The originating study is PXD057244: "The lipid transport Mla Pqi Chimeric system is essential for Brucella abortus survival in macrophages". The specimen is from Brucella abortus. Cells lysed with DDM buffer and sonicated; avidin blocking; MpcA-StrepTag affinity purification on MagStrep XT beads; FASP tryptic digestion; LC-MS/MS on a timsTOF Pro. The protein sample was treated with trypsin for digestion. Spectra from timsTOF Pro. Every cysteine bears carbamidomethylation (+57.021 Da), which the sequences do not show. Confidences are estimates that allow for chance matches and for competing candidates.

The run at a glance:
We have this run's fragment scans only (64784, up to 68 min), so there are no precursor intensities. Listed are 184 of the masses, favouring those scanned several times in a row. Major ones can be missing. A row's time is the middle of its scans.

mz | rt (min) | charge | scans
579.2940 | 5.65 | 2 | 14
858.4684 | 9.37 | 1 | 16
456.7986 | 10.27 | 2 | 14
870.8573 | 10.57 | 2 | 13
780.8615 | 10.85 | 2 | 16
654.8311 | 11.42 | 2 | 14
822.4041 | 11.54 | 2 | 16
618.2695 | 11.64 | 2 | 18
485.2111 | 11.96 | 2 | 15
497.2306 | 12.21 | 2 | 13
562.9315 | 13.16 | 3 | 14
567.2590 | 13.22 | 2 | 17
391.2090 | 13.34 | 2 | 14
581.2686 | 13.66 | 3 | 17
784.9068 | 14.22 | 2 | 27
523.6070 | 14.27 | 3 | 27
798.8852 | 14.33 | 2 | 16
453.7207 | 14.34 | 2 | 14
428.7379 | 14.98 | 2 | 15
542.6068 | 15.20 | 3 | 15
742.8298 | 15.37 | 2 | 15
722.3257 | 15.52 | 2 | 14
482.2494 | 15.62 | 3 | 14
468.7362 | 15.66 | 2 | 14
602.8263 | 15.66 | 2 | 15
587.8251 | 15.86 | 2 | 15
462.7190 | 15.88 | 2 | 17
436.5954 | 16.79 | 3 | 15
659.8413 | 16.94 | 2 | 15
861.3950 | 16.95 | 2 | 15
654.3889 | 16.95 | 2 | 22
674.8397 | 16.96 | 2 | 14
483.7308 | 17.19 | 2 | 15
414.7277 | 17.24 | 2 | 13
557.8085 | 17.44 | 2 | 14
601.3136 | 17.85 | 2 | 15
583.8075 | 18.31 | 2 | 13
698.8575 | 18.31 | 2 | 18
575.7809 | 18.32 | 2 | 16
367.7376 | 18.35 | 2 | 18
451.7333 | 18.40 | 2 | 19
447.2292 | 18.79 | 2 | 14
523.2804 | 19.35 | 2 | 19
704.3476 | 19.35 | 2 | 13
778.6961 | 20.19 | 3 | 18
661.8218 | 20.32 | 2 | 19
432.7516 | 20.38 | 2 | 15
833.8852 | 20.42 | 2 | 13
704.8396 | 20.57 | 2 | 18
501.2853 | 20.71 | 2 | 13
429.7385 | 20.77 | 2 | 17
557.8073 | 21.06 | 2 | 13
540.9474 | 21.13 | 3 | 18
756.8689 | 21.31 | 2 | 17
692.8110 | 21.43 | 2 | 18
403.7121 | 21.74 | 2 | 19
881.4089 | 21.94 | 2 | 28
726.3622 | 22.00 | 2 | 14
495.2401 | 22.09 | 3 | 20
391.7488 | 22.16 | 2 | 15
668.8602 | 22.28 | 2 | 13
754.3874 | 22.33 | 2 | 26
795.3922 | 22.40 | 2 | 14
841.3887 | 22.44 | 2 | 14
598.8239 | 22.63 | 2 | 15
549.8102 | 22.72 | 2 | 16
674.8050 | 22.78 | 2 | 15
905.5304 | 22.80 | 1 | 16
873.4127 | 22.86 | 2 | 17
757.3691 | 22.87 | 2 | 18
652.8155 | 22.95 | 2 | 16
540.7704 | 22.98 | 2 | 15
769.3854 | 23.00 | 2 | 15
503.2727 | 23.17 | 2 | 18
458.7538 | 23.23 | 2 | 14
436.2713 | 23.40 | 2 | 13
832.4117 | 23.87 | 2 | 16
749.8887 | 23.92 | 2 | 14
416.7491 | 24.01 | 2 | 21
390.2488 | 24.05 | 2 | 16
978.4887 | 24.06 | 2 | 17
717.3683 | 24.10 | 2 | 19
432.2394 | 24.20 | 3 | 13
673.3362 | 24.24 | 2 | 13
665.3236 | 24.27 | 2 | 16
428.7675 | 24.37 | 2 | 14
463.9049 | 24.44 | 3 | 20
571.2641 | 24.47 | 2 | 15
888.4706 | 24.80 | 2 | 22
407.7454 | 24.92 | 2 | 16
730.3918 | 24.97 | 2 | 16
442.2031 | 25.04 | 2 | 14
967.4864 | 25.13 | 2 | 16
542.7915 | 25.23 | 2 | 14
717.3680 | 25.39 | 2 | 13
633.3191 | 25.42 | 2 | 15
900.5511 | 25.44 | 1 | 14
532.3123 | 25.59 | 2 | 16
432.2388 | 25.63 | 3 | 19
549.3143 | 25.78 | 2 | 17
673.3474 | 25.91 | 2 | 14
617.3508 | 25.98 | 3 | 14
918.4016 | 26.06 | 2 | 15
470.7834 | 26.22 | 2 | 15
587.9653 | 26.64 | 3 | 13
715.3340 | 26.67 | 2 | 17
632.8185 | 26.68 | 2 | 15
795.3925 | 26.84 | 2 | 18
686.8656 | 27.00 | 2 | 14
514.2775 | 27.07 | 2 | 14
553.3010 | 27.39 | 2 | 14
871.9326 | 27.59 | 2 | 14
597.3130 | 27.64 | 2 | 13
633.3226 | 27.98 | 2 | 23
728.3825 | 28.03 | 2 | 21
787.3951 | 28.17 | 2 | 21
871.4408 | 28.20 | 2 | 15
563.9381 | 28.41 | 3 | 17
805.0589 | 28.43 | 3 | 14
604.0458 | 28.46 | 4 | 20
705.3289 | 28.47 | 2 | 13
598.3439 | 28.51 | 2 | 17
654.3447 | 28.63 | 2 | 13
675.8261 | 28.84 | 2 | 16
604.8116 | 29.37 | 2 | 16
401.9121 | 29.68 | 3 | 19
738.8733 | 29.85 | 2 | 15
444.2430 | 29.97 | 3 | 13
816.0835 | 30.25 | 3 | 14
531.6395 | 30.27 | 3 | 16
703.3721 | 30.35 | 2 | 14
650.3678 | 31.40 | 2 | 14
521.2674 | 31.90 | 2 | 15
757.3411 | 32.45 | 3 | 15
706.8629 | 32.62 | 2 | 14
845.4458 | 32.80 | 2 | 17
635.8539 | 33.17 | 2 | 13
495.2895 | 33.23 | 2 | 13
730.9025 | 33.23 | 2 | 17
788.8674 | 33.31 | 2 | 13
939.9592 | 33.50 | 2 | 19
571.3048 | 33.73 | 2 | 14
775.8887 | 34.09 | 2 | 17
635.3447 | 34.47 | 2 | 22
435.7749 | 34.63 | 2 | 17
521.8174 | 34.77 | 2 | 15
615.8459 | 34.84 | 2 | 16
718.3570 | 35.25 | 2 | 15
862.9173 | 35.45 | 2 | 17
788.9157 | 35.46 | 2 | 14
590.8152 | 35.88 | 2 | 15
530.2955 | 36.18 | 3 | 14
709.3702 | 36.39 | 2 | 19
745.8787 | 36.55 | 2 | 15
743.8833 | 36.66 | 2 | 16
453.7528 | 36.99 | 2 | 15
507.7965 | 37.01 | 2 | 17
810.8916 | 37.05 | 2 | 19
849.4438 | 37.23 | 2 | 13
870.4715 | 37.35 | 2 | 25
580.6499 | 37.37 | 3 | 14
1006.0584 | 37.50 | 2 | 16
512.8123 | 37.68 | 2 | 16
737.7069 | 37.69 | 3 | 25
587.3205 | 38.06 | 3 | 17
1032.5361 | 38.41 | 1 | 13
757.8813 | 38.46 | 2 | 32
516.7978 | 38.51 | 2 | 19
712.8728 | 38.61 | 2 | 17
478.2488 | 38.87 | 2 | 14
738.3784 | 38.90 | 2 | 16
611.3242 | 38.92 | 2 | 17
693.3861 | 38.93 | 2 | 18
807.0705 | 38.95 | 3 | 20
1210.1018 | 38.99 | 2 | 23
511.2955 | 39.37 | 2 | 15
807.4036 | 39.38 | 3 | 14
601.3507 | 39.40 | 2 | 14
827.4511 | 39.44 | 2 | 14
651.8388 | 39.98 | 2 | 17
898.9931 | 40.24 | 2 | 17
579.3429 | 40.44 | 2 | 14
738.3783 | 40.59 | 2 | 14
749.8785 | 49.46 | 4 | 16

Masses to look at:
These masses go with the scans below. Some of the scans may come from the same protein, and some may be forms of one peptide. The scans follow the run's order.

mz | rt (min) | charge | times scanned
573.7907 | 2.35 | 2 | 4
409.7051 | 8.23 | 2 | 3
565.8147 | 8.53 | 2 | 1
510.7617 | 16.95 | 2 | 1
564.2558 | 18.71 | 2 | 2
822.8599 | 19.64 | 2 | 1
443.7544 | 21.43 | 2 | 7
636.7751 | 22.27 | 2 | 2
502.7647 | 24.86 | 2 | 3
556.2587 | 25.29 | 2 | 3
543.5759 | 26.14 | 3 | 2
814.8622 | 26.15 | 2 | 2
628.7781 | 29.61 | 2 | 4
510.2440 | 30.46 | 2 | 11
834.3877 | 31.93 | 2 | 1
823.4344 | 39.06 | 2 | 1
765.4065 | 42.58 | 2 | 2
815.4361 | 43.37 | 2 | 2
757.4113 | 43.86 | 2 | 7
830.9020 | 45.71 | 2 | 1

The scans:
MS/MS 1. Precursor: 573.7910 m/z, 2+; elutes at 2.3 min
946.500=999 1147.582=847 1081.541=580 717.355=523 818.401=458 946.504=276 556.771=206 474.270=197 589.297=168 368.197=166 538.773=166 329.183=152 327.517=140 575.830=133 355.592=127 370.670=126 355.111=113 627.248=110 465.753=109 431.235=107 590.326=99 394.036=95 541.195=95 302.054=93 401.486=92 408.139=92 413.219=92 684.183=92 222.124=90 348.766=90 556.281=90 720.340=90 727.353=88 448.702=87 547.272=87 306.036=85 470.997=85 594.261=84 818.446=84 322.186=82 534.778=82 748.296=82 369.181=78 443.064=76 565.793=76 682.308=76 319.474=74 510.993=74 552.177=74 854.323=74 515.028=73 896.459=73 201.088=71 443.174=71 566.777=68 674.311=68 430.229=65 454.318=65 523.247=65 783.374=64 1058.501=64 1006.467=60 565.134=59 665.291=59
Putative peptide: AEKTQDLGER 0.99
Source protein: Oligopeptide ABC transporter, periplasmic oligopeptide-binding protein (BruAb2_0684, Q577U3)
Fragment assignments: {"b2+": 201.09, "b3+": 329.18, "b4+": 430.23, "y4+": 474.27, "y5+": 589.30, "y6+": 717.36, "y7+": 818.40, "y8+": 946.50}

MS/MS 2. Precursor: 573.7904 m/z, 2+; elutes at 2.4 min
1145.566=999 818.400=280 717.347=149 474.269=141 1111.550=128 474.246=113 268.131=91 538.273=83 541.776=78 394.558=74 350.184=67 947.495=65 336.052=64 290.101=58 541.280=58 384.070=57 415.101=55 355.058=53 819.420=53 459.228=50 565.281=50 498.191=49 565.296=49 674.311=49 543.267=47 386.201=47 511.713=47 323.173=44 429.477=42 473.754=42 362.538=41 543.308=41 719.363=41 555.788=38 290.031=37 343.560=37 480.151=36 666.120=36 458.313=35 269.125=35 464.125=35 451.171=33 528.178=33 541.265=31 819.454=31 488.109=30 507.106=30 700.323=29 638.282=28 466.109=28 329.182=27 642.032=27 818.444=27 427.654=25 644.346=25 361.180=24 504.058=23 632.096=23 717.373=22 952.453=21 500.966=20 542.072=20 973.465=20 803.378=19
Same precursor as scan 1 and at about the same time. Recurring here: scan 1's b3+, y4+, y6+ and y7+.
Putative peptide: AEKTQDLGER 0.99
Source protein: Oligopeptide ABC transporter, periplasmic oligopeptide-binding protein (BruAb2_0684, Q577U3)
Fragment assignments: {"b3+": 329.18, "y3+": 361.18, "y8++": 473.75, "y4+": 474.27, "y9++": 538.27, "b5-NH3+": 541.27, "precursor-NH3++": 565.28, "y6-NH3+": 700.32, "y6+": 717.35, "y7+": 818.40}

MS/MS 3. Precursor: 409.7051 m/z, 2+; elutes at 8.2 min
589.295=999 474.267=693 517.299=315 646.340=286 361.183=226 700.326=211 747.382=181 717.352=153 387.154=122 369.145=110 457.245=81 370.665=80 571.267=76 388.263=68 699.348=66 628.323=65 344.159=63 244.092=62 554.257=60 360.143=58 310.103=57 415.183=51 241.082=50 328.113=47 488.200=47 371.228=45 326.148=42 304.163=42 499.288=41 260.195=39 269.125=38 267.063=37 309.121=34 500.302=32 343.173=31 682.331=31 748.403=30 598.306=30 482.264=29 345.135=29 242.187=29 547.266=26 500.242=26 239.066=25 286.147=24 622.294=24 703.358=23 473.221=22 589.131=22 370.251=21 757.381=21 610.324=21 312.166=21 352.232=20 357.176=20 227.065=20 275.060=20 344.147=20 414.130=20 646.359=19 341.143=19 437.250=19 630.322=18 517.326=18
Against scan 2, the neutral mass is about 328.17 Da lighter. The peaks in common include that scan's y3+, y4+ and y6+.
Putative peptide: TQDLGER 0.99
Source protein: Oligopeptide ABC transporter, periplasmic oligopeptide-binding protein (BruAb2_0684, Q577U3)
Fragment assignments: {"int(QD)": 244.09, "y2-H2O+": 286.15, "y2+": 304.16, "b3-NH3+": 328.11, "y3-H2O+": 343.17, "y3-NH3+": 344.16, "int(QDL)": 357.18, "y3+": 361.18, "int(DLGE)": 415.18, "y4-NH3+": 457.25, "y4+": 474.27, "y5+": 589.30, "y6-H2O+": 699.35, "y6-NH3+": 700.33, "y6+": 717.35}

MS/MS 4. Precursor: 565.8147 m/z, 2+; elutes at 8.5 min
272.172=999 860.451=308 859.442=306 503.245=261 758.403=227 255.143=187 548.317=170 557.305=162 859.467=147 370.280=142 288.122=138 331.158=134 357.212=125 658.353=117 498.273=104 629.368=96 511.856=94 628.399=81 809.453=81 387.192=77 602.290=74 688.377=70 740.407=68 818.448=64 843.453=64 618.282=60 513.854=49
Putative peptide: TADSKLKDPR 0.90
Source protein: Oligopeptide ABC transporter, periplasmic oligopeptide-binding protein (BruAb2_0684, Q577U3)
Fragment assignments: {"y2-NH3+": 255.14, "y2+": 272.17, "b3+": 288.12, "int(DSK)": 331.16, "int(LKD)": 357.21, "int(KLK)": 370.28, "y3+": 387.19, "y4-NH3+": 498.27, "b5+": 503.25, "precursor-NH3++": 557.31, "b8+": 859.44, "b8+ 13C": 860.45}

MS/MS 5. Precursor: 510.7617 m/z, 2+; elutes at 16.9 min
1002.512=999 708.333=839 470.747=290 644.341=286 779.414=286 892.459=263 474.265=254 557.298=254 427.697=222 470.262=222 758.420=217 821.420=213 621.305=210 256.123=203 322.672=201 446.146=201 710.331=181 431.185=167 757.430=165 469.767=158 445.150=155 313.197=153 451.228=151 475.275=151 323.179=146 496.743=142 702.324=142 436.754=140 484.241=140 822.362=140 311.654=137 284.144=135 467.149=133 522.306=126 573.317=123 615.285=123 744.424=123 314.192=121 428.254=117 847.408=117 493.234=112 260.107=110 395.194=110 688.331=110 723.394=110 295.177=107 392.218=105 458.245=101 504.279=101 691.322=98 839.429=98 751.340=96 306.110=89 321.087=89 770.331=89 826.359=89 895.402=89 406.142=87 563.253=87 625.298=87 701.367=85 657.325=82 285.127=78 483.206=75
Putative peptide: QAISM(ox)AIDR 0.99
Source protein: Oligopeptide ABC transporter, periplasmic oligopeptide-binding protein (BruAb2_0684, Q577U3)
Fragment assignments: {"b3-H2O+": 295.18, "y4+": 474.27, "y5+": 621.31, "y6-CH4SO+": 644.34, "y6-NH3+": 691.32, "y6+": 708.33, "y7+": 821.42, "y8+": 892.46}

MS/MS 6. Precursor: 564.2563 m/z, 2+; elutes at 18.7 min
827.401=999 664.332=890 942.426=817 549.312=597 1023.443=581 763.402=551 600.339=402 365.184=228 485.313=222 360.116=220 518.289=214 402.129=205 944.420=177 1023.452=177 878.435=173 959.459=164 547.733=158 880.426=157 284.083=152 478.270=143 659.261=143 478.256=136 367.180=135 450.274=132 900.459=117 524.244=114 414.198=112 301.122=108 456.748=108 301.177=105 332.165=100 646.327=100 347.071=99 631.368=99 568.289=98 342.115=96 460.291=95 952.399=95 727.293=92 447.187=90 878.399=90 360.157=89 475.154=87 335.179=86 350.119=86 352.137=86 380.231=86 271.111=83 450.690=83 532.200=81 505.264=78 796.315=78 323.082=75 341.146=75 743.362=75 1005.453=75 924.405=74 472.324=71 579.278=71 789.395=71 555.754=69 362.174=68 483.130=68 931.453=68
Putative peptide: NADYDALM(ox)AK 0.99
Source protein: Oligopeptide ABC transporter, periplasmic oligopeptide-binding protein (BruAb2_0684, Q577U3)
Fragment assignments: {"b3-NH3+": 284.08, "int(ALM(ox))": 332.17, "y3+": 365.18, "y7++": 414.20, "y4+": 478.27, "y5+": 549.31, "y6-CH4SO+": 600.34, "y6-H2O+": 646.33, "y6+": 664.33, "y7-CH4SO+": 763.40, "y7+": 827.40, "y8-H2O+": 924.41, "y8+": 942.43}

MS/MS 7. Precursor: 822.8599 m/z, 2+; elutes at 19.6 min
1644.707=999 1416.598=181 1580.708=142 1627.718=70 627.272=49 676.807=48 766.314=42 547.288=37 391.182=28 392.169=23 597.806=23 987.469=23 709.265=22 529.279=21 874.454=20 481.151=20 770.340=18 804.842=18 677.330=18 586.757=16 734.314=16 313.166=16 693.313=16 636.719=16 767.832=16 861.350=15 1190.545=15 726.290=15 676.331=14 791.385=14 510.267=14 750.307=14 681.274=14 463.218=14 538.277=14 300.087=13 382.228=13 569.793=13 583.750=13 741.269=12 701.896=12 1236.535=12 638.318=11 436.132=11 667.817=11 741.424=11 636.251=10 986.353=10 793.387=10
Putative peptide: LDYSDDM(ox)LEREDK 0.99
Source protein: Oligopeptide ABC transporter, periplasmic oligopeptide-binding protein (BruAb2_0684, Q577U3)
Fragment assignments: {"y3+": 391.18, "y4-H2O+": 529.28, "y4+": 547.29, "y9++": 583.75, "y10++": 627.27, "y5+": 676.33, "a6+": 681.27, "b6+": 709.27, "y12-CH4SO++": 734.31, "y12++": 766.31, "y8-CH4SO+": 987.47, "b10-H2O+": 1236.54, "y11+": 1416.60, "precursor+": 1644.71}

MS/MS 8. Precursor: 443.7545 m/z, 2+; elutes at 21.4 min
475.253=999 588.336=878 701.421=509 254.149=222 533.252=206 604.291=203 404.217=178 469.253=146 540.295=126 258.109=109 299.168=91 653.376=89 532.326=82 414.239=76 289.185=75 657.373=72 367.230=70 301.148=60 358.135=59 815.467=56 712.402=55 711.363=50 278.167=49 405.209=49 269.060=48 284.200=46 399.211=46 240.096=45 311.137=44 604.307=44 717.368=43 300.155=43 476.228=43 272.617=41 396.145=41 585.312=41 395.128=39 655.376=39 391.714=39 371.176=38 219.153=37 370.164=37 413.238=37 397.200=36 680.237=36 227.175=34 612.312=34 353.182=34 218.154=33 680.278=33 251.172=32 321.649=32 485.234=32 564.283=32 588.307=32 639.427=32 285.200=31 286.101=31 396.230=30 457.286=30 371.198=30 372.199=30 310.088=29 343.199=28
Putative peptide: ANILADAAK 0.99
Source protein: Oligopeptide ABC transporter, periplasmic oligopeptide-binding protein (BruAb2_0684, Q577U3)
Fragment assignments: {"y2+": 218.15, "int(IL)": 227.18, "int(ADA)": 258.11, "y3+": 289.19, "b3+": 299.17, "int(LAD)": 300.16, "y4+": 404.22, "int(ILAD)": 413.24, "y5+": 475.25, "y6+": 588.34, "y7+": 701.42, "y8+": 815.47}
Probable co-eluting peptide: GIIAGGPM(ox)R/2 at m/z 444.24, with b3+ 284.20, y4+ 476.23, y5+ 533.25, y6+ 604.29

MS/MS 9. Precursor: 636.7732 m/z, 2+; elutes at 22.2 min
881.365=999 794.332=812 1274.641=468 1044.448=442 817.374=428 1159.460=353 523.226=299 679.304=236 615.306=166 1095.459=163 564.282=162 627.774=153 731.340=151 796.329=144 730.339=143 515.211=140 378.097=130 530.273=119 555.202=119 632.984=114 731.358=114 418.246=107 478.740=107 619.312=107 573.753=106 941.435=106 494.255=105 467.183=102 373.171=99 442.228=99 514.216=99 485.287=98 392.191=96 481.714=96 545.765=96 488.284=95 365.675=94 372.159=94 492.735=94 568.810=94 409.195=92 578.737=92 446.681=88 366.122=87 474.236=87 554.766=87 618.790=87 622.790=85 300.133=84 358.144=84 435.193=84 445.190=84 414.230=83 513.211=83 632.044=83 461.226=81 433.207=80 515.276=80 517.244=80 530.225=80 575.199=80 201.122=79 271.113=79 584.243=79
Putative peptide: LDYSDDM(ox)LER 0.99
Source protein: Oligopeptide ABC transporter, periplasmic oligopeptide-binding protein (BruAb2_0684, Q577U3)
Fragment assignments: {"a2+": 201.12, "int(DDM(ox))": 378.10, "y4+": 564.28, "y5-CH4SO+": 615.31, "precursor-H2O++": 627.77, "y5+": 679.30, "y6-CH4SO+": 730.34, "y6+": 794.33, "y7-CH4SO+": 817.37, "y7+": 881.37, "y8+": 1044.45, "y9-CH4SO+": 1095.46, "y9+": 1159.46}

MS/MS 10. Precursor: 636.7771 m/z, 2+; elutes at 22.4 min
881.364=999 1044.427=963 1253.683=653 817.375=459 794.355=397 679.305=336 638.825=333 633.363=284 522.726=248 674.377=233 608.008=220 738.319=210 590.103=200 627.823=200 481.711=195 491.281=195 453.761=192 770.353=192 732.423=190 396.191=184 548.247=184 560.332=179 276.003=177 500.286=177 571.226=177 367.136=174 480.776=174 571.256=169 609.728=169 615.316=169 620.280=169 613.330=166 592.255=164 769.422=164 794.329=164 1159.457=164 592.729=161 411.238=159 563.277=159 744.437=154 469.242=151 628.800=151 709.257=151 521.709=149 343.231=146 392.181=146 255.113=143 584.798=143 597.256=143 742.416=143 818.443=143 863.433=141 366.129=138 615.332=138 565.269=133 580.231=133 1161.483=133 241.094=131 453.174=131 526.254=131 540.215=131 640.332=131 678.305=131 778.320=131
Same precursor as scan 9 and at about the same time. Shared peaks include that scan's y5+, y6+, y7+, y8+ and y9+.
Putative peptide: LDYSDDM(ox)LER 0.99
Source protein: Oligopeptide ABC transporter, periplasmic oligopeptide-binding protein (BruAb2_0684, Q577U3)
Fragment assignments: {"int(DYS)": 366.13, "b3+": 392.18, "y9-H2O++": 571.23, "y9++": 580.23, "y5+": 679.31, "y6+": 794.33, "y7+": 881.36, "y8+": 1044.43, "y9+": 1159.46}

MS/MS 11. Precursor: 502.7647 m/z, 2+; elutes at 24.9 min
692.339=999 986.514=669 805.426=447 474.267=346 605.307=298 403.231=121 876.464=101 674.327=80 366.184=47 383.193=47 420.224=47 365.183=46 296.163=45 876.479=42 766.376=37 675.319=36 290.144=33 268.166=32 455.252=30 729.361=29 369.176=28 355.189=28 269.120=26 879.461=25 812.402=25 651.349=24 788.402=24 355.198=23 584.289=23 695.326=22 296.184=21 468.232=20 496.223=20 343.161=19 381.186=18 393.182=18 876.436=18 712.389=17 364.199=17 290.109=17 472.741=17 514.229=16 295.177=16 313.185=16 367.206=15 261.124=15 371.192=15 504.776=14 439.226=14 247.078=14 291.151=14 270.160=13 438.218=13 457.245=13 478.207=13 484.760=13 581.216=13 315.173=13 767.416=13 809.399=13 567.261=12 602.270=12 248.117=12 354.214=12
Compared with scan 5, this peptide measures about 15.99 Da lighter. The peaks in common include that scan's y4+. Shifted by that mass: that scan's y5+ to 605.31, y6+ to 692.34, y7+ to 805.43, y8+ to 876.46.
Putative peptide: QAISMAIDR 0.99
Source protein: Oligopeptide ABC transporter, periplasmic oligopeptide-binding protein (BruAb2_0684, Q577U3)
Fragment assignments: {"y2+": 290.14, "b3-H2O+": 295.18, "b3-NH3+": 296.16, "b3+": 313.19, "b4-NH3+": 383.19, "y3+": 403.23, "y4-NH3+": 457.25, "y4+": 474.27, "b5-NH3+": 514.23, "b6-H2O+": 584.29, "y5+": 605.31, "y6-H2O+": 674.33, "y6-NH3+": 675.32, "y6+": 692.34, "y7-NH3+": 788.40, "y7+": 805.43, "b8-H2O+": 812.40, "y8+": 876.46}

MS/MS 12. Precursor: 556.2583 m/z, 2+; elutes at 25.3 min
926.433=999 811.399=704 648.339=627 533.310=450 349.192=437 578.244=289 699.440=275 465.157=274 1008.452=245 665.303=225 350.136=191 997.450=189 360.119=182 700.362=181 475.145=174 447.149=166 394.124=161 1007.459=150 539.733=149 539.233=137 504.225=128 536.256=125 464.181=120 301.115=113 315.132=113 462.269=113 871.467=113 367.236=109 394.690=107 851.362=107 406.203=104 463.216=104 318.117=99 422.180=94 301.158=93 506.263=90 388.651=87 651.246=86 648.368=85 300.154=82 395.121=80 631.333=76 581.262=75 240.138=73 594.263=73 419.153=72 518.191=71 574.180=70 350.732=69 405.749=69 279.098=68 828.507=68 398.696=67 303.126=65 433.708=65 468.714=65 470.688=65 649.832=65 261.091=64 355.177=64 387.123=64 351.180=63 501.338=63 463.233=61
Relative to scan 6, this peptide measures about 16.00 Da lighter. Moved by the same mass: that scan's y3+ to 349.19, y4+ to 462.27, y5+ to 533.31, y6+ to 648.34, y7+ to 811.40.
Putative peptide: NADYDALMAK 0.99
Source protein: Oligopeptide ABC transporter, periplasmic oligopeptide-binding protein (BruAb2_0684, Q577U3)
Fragment assignments: {"int(DY)": 279.10, "int(DAL)": 300.15, "b3+": 301.12, "y3+": 349.19, "int(ADY)": 350.14, "int(DYD)": 394.12, "y7++": 406.20, "b4-NH3+": 447.15, "y4+": 462.27, "int(YDAL)": 463.22, "b4+": 464.18, "y5+": 533.31, "y6+": 648.34, "y7+": 811.40, "y8+": 926.43, "y9+": 997.45}

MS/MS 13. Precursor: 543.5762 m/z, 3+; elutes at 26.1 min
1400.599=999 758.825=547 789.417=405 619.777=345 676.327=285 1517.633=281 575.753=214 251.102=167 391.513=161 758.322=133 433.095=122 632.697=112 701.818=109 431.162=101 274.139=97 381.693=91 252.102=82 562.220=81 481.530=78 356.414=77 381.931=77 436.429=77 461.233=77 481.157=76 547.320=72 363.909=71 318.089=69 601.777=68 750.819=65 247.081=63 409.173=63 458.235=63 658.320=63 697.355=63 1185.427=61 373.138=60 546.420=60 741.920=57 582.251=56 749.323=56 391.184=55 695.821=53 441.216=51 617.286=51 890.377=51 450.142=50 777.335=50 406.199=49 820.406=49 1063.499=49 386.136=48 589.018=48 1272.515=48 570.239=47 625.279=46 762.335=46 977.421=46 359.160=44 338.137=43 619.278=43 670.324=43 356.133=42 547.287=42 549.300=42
Compared with scan 7, the neutral mass is about 16.00 Da lighter. Shared peaks include that scan's y3+, y4+ and y5+. Shifted by that mass, divided by the ion's charge: scan 7's y9++ to 575.75, y10++ to 619.28, y11+ to 1400.60, y12++ to 758.32.
Putative peptide: LDYSDDMLEREDK 0.99
Source protein: Oligopeptide ABC transporter, periplasmic oligopeptide-binding protein (BruAb2_0684, Q577U3)
Fragment assignments: {"y3+": 391.18, "int(DYSD)": 481.16, "y4+": 547.29, "y9++": 575.75, "y10++": 619.28, "b10++": 619.78, "y5-H2O+": 658.32, "y5+": 676.33, "y12-H2O++": 749.32, "y12++": 758.32, "y6+": 789.42, "y11+": 1400.60}

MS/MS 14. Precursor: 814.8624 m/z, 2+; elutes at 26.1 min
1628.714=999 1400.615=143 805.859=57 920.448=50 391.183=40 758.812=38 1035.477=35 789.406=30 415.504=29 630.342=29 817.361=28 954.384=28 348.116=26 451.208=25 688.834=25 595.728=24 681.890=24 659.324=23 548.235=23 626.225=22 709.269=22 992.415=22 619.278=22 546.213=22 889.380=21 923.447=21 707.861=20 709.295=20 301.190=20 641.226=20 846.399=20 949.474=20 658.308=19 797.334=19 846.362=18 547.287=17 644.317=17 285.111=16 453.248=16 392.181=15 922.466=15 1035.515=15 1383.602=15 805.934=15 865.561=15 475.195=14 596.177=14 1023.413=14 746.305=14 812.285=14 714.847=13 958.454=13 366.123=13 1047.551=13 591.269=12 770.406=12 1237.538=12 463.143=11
Same neutral mass as scan 13, at another charge and at about the same time. Recurring here: scan 13's y3+, y4+, y6+, y10++ and y11+.
Putative peptide: LDYSDDMLEREDK 0.99
Source protein: Oligopeptide ABC transporter, periplasmic oligopeptide-binding protein (BruAb2_0684, Q577U3)
Fragment assignments: {"y3+": 391.18, "b3+": 392.18, "y4+": 547.29, "y10++": 619.28, "y5-H2O+": 658.31, "b6+": 709.27, "y6+": 789.41, "precursor-H2O++": 805.86, "y7+": 920.45, "y8+": 1035.48, "y10+": 1237.54, "y11+": 1400.62, "precursor+": 1628.71}

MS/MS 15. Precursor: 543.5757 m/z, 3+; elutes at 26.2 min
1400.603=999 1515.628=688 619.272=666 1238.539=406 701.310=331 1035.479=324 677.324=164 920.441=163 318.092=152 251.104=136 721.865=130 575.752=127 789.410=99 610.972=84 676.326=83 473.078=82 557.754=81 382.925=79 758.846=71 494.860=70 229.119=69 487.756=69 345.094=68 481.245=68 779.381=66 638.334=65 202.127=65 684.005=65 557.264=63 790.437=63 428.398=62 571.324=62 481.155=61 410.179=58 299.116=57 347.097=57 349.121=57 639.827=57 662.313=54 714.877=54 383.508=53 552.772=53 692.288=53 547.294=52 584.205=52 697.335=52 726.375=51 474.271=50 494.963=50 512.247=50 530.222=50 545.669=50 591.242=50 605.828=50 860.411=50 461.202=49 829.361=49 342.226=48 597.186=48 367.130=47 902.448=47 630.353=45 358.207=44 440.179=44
Same precursor as scan 13 and at about the same time. The peaks in common include that scan's y5+, y6+, y9++, y10++ and y11+.
Putative peptide: LDYSDDMLEREDK 0.99
Source protein: Oligopeptide ABC transporter, periplasmic oligopeptide-binding protein (BruAb2_0684, Q577U3)
Fragment assignments: {"b2+": 229.12, "int(YS)": 251.10, "int(SDD)": 318.09, "b4-H2O+": 461.20, "int(DYSD)": 481.16, "int(ERED)": 530.22, "y9++": 575.75, "y10++": 619.27, "y5+": 676.33, "y11-NH3++": 692.29, "y6+": 789.41, "y7-H2O+": 902.45, "y7+": 920.44, "y8+": 1035.48, "b10+": 1238.54, "y11+": 1400.60, "y12+": 1515.63}

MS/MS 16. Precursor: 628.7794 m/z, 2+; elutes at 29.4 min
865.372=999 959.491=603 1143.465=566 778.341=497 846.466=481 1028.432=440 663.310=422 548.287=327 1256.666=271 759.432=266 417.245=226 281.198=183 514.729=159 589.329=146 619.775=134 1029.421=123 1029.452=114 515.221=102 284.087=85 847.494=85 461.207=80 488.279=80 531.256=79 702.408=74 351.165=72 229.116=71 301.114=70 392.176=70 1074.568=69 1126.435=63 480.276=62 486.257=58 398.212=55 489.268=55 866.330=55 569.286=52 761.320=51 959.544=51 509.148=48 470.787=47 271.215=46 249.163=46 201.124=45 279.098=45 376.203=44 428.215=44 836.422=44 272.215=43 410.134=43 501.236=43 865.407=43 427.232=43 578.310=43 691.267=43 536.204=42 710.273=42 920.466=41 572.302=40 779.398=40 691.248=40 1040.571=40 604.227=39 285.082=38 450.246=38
Compared with scan 9, the neutral mass is about 15.99 Da lighter. Moved by the same mass: scan 9's y4+ to 548.29, y5+ to 663.31, y6+ to 778.34, y7+ to 865.37, y9+ to 1143.47.
Putative peptide: LDYSDDMLER 0.99
Source protein: Oligopeptide ABC transporter, periplasmic oligopeptide-binding protein (BruAb2_0684, Q577U3)
Fragment assignments: {"a2+": 201.12, "b2+": 229.12, "int(DY)": 279.10, "b3+": 392.18, "y3+": 417.25, "b4-H2O+": 461.21, "y8++": 514.73, "y4-NH3+": 531.26, "y4+": 548.29, "precursor-H2O++": 619.78, "y5+": 663.31, "b6-H2O+": 691.25, "y6-NH3+": 761.32, "y6+": 778.34, "y7+": 865.37, "y8+": 1028.43, "y9-NH3+": 1126.44, "y9+": 1143.47}

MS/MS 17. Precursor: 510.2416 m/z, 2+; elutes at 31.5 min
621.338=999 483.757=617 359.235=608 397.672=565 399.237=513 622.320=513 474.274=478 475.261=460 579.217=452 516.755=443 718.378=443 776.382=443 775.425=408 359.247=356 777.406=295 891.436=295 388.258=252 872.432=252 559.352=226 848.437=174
Putative peptide: EDGPFDIAR 0.99
Source protein: Oligopeptide ABC transporter, periplasmic oligopeptide-binding protein (BruAb2_0684, Q577U3)
Fragment assignments: {"y3+": 359.24, "y4+": 474.27, "y5+": 621.34, "y6+": 718.38, "y7+": 775.43, "y8-H2O+": 872.43}

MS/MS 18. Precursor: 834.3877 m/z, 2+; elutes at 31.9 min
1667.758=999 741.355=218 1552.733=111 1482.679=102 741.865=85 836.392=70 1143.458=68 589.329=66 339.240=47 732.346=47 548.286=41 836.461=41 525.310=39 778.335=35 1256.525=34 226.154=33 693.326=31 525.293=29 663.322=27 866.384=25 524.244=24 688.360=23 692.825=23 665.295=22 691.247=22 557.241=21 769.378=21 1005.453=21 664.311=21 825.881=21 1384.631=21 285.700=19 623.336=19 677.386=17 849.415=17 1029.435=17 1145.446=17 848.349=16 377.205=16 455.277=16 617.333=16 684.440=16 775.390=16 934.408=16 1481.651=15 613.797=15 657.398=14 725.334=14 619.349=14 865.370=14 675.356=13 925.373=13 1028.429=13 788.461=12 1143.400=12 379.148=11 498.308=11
Relative to scan 16, this peptide measures about 411.22 Da heavier. Shared peaks include scan 16's y4+, y5+, y6+, y7+, y8+ and y9+.
Putative peptide: DAPKLDYSDDMLER 0.99
Source protein: Oligopeptide ABC transporter, periplasmic oligopeptide-binding protein (BruAb2_0684, Q577U3)
Fragment assignments: {"int(PKL)": 339.24, "b5+": 525.31, "y4+": 548.29, "int(PKLDY)": 617.33, "y5+": 663.32, "y11++": 692.83, "y11++ 13C": 693.33, "y12-H2O++": 732.35, "y12++": 741.36, "y6+": 778.34, "precursor-NH3++": 825.88, "y7-NH3+": 848.35, "y7+": 865.37, "b9+": 1005.45, "y8+": 1028.43, "y9+": 1143.46, "y10+": 1256.53, "y11+": 1384.63, "y13+": 1552.73, "precursor+": 1667.76}

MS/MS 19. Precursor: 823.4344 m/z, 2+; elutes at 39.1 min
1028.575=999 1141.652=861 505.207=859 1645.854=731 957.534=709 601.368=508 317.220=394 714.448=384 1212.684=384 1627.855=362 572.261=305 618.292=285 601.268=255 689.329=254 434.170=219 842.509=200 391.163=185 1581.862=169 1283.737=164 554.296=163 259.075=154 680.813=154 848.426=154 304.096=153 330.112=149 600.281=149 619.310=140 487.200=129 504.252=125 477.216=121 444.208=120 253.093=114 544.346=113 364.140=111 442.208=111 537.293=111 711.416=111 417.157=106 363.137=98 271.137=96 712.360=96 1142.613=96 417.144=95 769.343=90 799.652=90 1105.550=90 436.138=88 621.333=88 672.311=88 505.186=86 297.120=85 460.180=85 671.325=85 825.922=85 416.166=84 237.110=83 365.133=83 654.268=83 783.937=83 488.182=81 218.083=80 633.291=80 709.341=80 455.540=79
Putative peptide: NTM(ox)AAIADQLGNIGIK 0.99
Source protein: Oligopeptide ABC transporter, periplasmic oligopeptide-binding protein (BruAb2_0684, Q577U3)
Fragment assignments: {"y3+": 317.22, "b3+": 363.14, "int(TM(ox)AA)": 391.16, "b4-H2O+": 416.17, "b4-NH3+": 417.14, "b4+": 434.17, "a5+": 477.22, "b5-H2O+": 487.20, "b5-NH3+": 488.18, "b5+": 505.21, "y5+": 544.35, "b6-CH4SO+": 554.30, "b6-H2O+": 600.28, "b6-NH3+": 601.27, "y6+": 601.37, "b6+": 618.29, "b7-H2O+": 671.33, "b7-NH3+": 672.31, "b7+": 689.33, "y7+": 714.45, "y8+": 842.51, "y9+": 957.53, "y10+": 1028.58, "y11+": 1141.65, "y12+": 1212.68, "y13+": 1283.74, "precursor+": 1645.85}

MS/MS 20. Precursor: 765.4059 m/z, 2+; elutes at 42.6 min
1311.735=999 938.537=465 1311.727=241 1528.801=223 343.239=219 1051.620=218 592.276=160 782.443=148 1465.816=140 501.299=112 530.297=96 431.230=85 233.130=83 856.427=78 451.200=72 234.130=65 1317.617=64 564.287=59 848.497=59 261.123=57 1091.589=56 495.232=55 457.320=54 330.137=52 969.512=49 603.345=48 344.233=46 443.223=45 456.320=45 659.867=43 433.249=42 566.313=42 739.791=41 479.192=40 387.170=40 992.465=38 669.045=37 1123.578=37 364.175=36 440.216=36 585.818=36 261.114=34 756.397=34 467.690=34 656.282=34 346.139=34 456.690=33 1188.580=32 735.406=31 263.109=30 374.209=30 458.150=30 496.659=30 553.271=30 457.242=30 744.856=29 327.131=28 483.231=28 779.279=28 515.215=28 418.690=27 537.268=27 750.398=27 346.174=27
Putative peptide: M(ox)APYLGVYYLPVK 0.99
Source protein: Oligopeptide ABC transporter, periplasmic oligopeptide-binding protein (BruAb2_0684, Q577U3)
Fragment assignments: {"int(PY-CO)": 233.13, "int(PY)": 261.12, "y3+": 343.24, "int(PYL)": 374.21, "int(PYLG)": 431.23, "int(YYL)": 440.22, "a4+": 451.20, "y4+": 456.32, "b4+": 479.19, "int(PYLGV)": 530.30, "int(YYLP)": 537.27, "a5+": 564.29, "b5+": 592.28, "precursor-H2O++": 756.40, "y6+": 782.44, "y8+": 938.54, "y9+": 1051.62, "b10-CH4SO+": 1123.58, "y11+": 1311.74}

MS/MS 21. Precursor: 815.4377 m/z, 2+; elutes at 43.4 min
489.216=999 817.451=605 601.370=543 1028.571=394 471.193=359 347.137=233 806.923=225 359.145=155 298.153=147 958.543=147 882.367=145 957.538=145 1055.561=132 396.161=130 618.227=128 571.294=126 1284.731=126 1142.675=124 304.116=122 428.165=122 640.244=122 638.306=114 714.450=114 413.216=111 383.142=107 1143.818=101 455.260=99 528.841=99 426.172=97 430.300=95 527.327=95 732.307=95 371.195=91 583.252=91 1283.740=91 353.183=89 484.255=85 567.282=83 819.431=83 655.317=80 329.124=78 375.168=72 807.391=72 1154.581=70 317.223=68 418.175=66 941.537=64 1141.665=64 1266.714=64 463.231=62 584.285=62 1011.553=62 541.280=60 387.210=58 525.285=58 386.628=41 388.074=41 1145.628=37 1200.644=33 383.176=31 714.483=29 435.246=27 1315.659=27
Against scan 19, the neutral mass is about 15.99 Da lighter. Shared peaks include scan 19's y3+, y6+, y7+, y9+, y10+, y11+ and y13+. Shifted by that mass: scan 19's b3+ to 347.14, b4+ to 418.18, b5+ to 489.22.
Putative peptide: NTMAAIADQLGNIGIK 0.99
Source protein: Oligopeptide ABC transporter, periplasmic oligopeptide-binding protein (BruAb2_0684, Q577U3)
Fragment assignments: {"y3+": 317.22, "b3-H2O+": 329.12, "b3+": 347.14, "int(AIAD)": 371.20, "int(TMAA)": 375.17, "int(QLGN)": 413.22, "b4+": 418.18, "y4+": 430.30, "b5-H2O+": 471.19, "b5+": 489.22, "y5-NH3+": 527.33, "b6-H2O+": 584.29, "y6+": 601.37, "b7-H2O+": 655.32, "y7+": 714.45, "precursor-NH3++": 806.92, "y9+": 957.54, "y9+ 13C": 958.54, "y10-NH3+": 1011.55, "y10+": 1028.57, "y11+": 1141.67, "y13-NH3+": 1266.71, "y13+": 1283.74}

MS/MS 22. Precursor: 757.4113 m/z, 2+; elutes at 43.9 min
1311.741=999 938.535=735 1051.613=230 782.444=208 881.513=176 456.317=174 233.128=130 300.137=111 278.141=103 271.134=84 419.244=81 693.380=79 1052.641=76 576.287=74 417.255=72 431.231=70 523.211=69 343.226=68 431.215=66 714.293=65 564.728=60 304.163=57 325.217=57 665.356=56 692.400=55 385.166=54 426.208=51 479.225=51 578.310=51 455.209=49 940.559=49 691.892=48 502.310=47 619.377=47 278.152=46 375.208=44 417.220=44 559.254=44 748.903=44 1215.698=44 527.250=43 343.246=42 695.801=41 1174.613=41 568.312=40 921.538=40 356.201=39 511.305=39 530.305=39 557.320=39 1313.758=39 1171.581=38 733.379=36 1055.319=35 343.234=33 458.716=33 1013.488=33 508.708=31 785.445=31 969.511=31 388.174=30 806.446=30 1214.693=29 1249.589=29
Against scan 20, this peptide measures about 15.99 Da lighter. Shared peaks include scan 20's y3+, y4+, y6+, y8+, y9+ and y11+. Moved by the same mass: scan 20's b5+ to 576.29.
Putative peptide: MAPYLGVYYLPVK 0.99
Source protein: Oligopeptide ABC transporter, periplasmic oligopeptide-binding protein (BruAb2_0684, Q577U3)
Fragment assignments: {"b3+": 300.14, "y3+": 343.23, "int(PYLG)": 431.23, "y4+": 456.32, "b5+": 576.29, "y5+": 619.38, "y12++": 691.89, "precursor-NH3++": 748.90, "y6+": 782.44, "y7+": 881.51, "y8+": 938.54, "y9+": 1051.61, "b10+": 1171.58, "y10+": 1214.69, "y11+": 1311.74}

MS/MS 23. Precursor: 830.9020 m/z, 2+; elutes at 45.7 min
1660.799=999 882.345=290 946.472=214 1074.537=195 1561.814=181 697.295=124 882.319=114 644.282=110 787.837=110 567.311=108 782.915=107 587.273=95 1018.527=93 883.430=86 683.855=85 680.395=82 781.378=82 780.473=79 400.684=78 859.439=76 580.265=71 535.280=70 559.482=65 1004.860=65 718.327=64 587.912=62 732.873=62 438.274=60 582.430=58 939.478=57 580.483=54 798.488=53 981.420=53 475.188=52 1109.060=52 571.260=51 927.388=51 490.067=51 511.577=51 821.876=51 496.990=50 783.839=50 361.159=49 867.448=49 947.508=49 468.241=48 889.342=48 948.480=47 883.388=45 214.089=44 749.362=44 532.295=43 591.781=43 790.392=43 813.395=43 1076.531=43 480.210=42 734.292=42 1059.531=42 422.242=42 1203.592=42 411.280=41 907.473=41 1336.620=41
Putative peptide: LNETEGASYFNFLR 0.90
Source protein: Oligopeptide ABC transporter, periplasmic oligopeptide-binding protein (BruAb2_0684, Q577U3)
Fragment assignments: {"y4-NH3+": 532.30, "b5+": 587.27, "b6+": 644.28, "y6+": 859.44, "y7+": 946.47, "y9+": 1074.54, "y10+": 1203.59, "precursor+": 1660.80}

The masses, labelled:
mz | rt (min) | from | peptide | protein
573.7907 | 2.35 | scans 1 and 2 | AEKTQDLGER | Oligopeptide ABC transporter, periplasmic oligopeptide-binding protein (Q577U3)
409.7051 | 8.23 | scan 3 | TQDLGER | Oligopeptide ABC transporter, periplasmic oligopeptide-binding protein (Q577U3)
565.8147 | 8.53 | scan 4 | TADSKLKDPR | Oligopeptide ABC transporter, periplasmic oligopeptide-binding protein (Q577U3)
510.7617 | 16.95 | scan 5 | QAISM(ox)AIDR | Oligopeptide ABC transporter, periplasmic oligopeptide-binding protein (Q577U3)
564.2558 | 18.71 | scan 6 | NADYDALM(ox)AK | Oligopeptide ABC transporter, periplasmic oligopeptide-binding protein (Q577U3)
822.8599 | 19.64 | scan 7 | LDYSDDM(ox)LEREDK | Oligopeptide ABC transporter, periplasmic oligopeptide-binding protein (Q577U3)
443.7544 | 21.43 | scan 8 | ANILADAAK | Oligopeptide ABC transporter, periplasmic oligopeptide-binding protein (Q577U3)
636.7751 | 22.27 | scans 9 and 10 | LDYSDDM(ox)LER | Oligopeptide ABC transporter, periplasmic oligopeptide-binding protein (Q577U3)
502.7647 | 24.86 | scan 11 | QAISMAIDR | Oligopeptide ABC transporter, periplasmic oligopeptide-binding protein (Q577U3)
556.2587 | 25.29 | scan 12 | NADYDALMAK | Oligopeptide ABC transporter, periplasmic oligopeptide-binding protein (Q577U3)
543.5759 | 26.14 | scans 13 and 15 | LDYSDDMLEREDK | Oligopeptide ABC transporter, periplasmic oligopeptide-binding protein (Q577U3)
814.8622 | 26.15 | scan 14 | LDYSDDMLEREDK | Oligopeptide ABC transporter, periplasmic oligopeptide-binding protein (Q577U3)
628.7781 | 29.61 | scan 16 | LDYSDDMLER | Oligopeptide ABC transporter, periplasmic oligopeptide-binding protein (Q577U3)
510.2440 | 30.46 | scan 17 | EDGPFDIAR | Oligopeptide ABC transporter, periplasmic oligopeptide-binding protein (Q577U3)
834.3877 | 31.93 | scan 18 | DAPKLDYSDDMLER | Oligopeptide ABC transporter, periplasmic oligopeptide-binding protein (Q577U3)
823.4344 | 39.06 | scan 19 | NTM(ox)AAIADQLGNIGIK | Oligopeptide ABC transporter, periplasmic oligopeptide-binding protein (Q577U3)
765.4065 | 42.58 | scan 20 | M(ox)APYLGVYYLPVK | Oligopeptide ABC transporter, periplasmic oligopeptide-binding protein (Q577U3)
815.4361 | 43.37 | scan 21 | NTMAAIADQLGNIGIK | Oligopeptide ABC transporter, periplasmic oligopeptide-binding protein (Q577U3)
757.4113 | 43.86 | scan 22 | MAPYLGVYYLPVK | Oligopeptide ABC transporter, periplasmic oligopeptide-binding protein (Q577U3)
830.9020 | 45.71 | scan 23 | LNETEGASYFNFLR | Oligopeptide ABC transporter, periplasmic oligopeptide-binding protein (Q577U3)

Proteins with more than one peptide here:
- Scans 1, 2, 3, 4, 5, 6, 7, 8, 9, 10, 11, 12, 13, 14, 15, 16, 17, 18, 19, 20, 21, 22 and 23: 13 peptides of Oligopeptide ABC transporter, periplasmic oligopeptide-binding protein (BruAb2_0684, Q577U3). These scans cover residues 274-286, 289-298, 301-309, 338-354, 383-398, 401-423 and 453-481 of its 525 residues.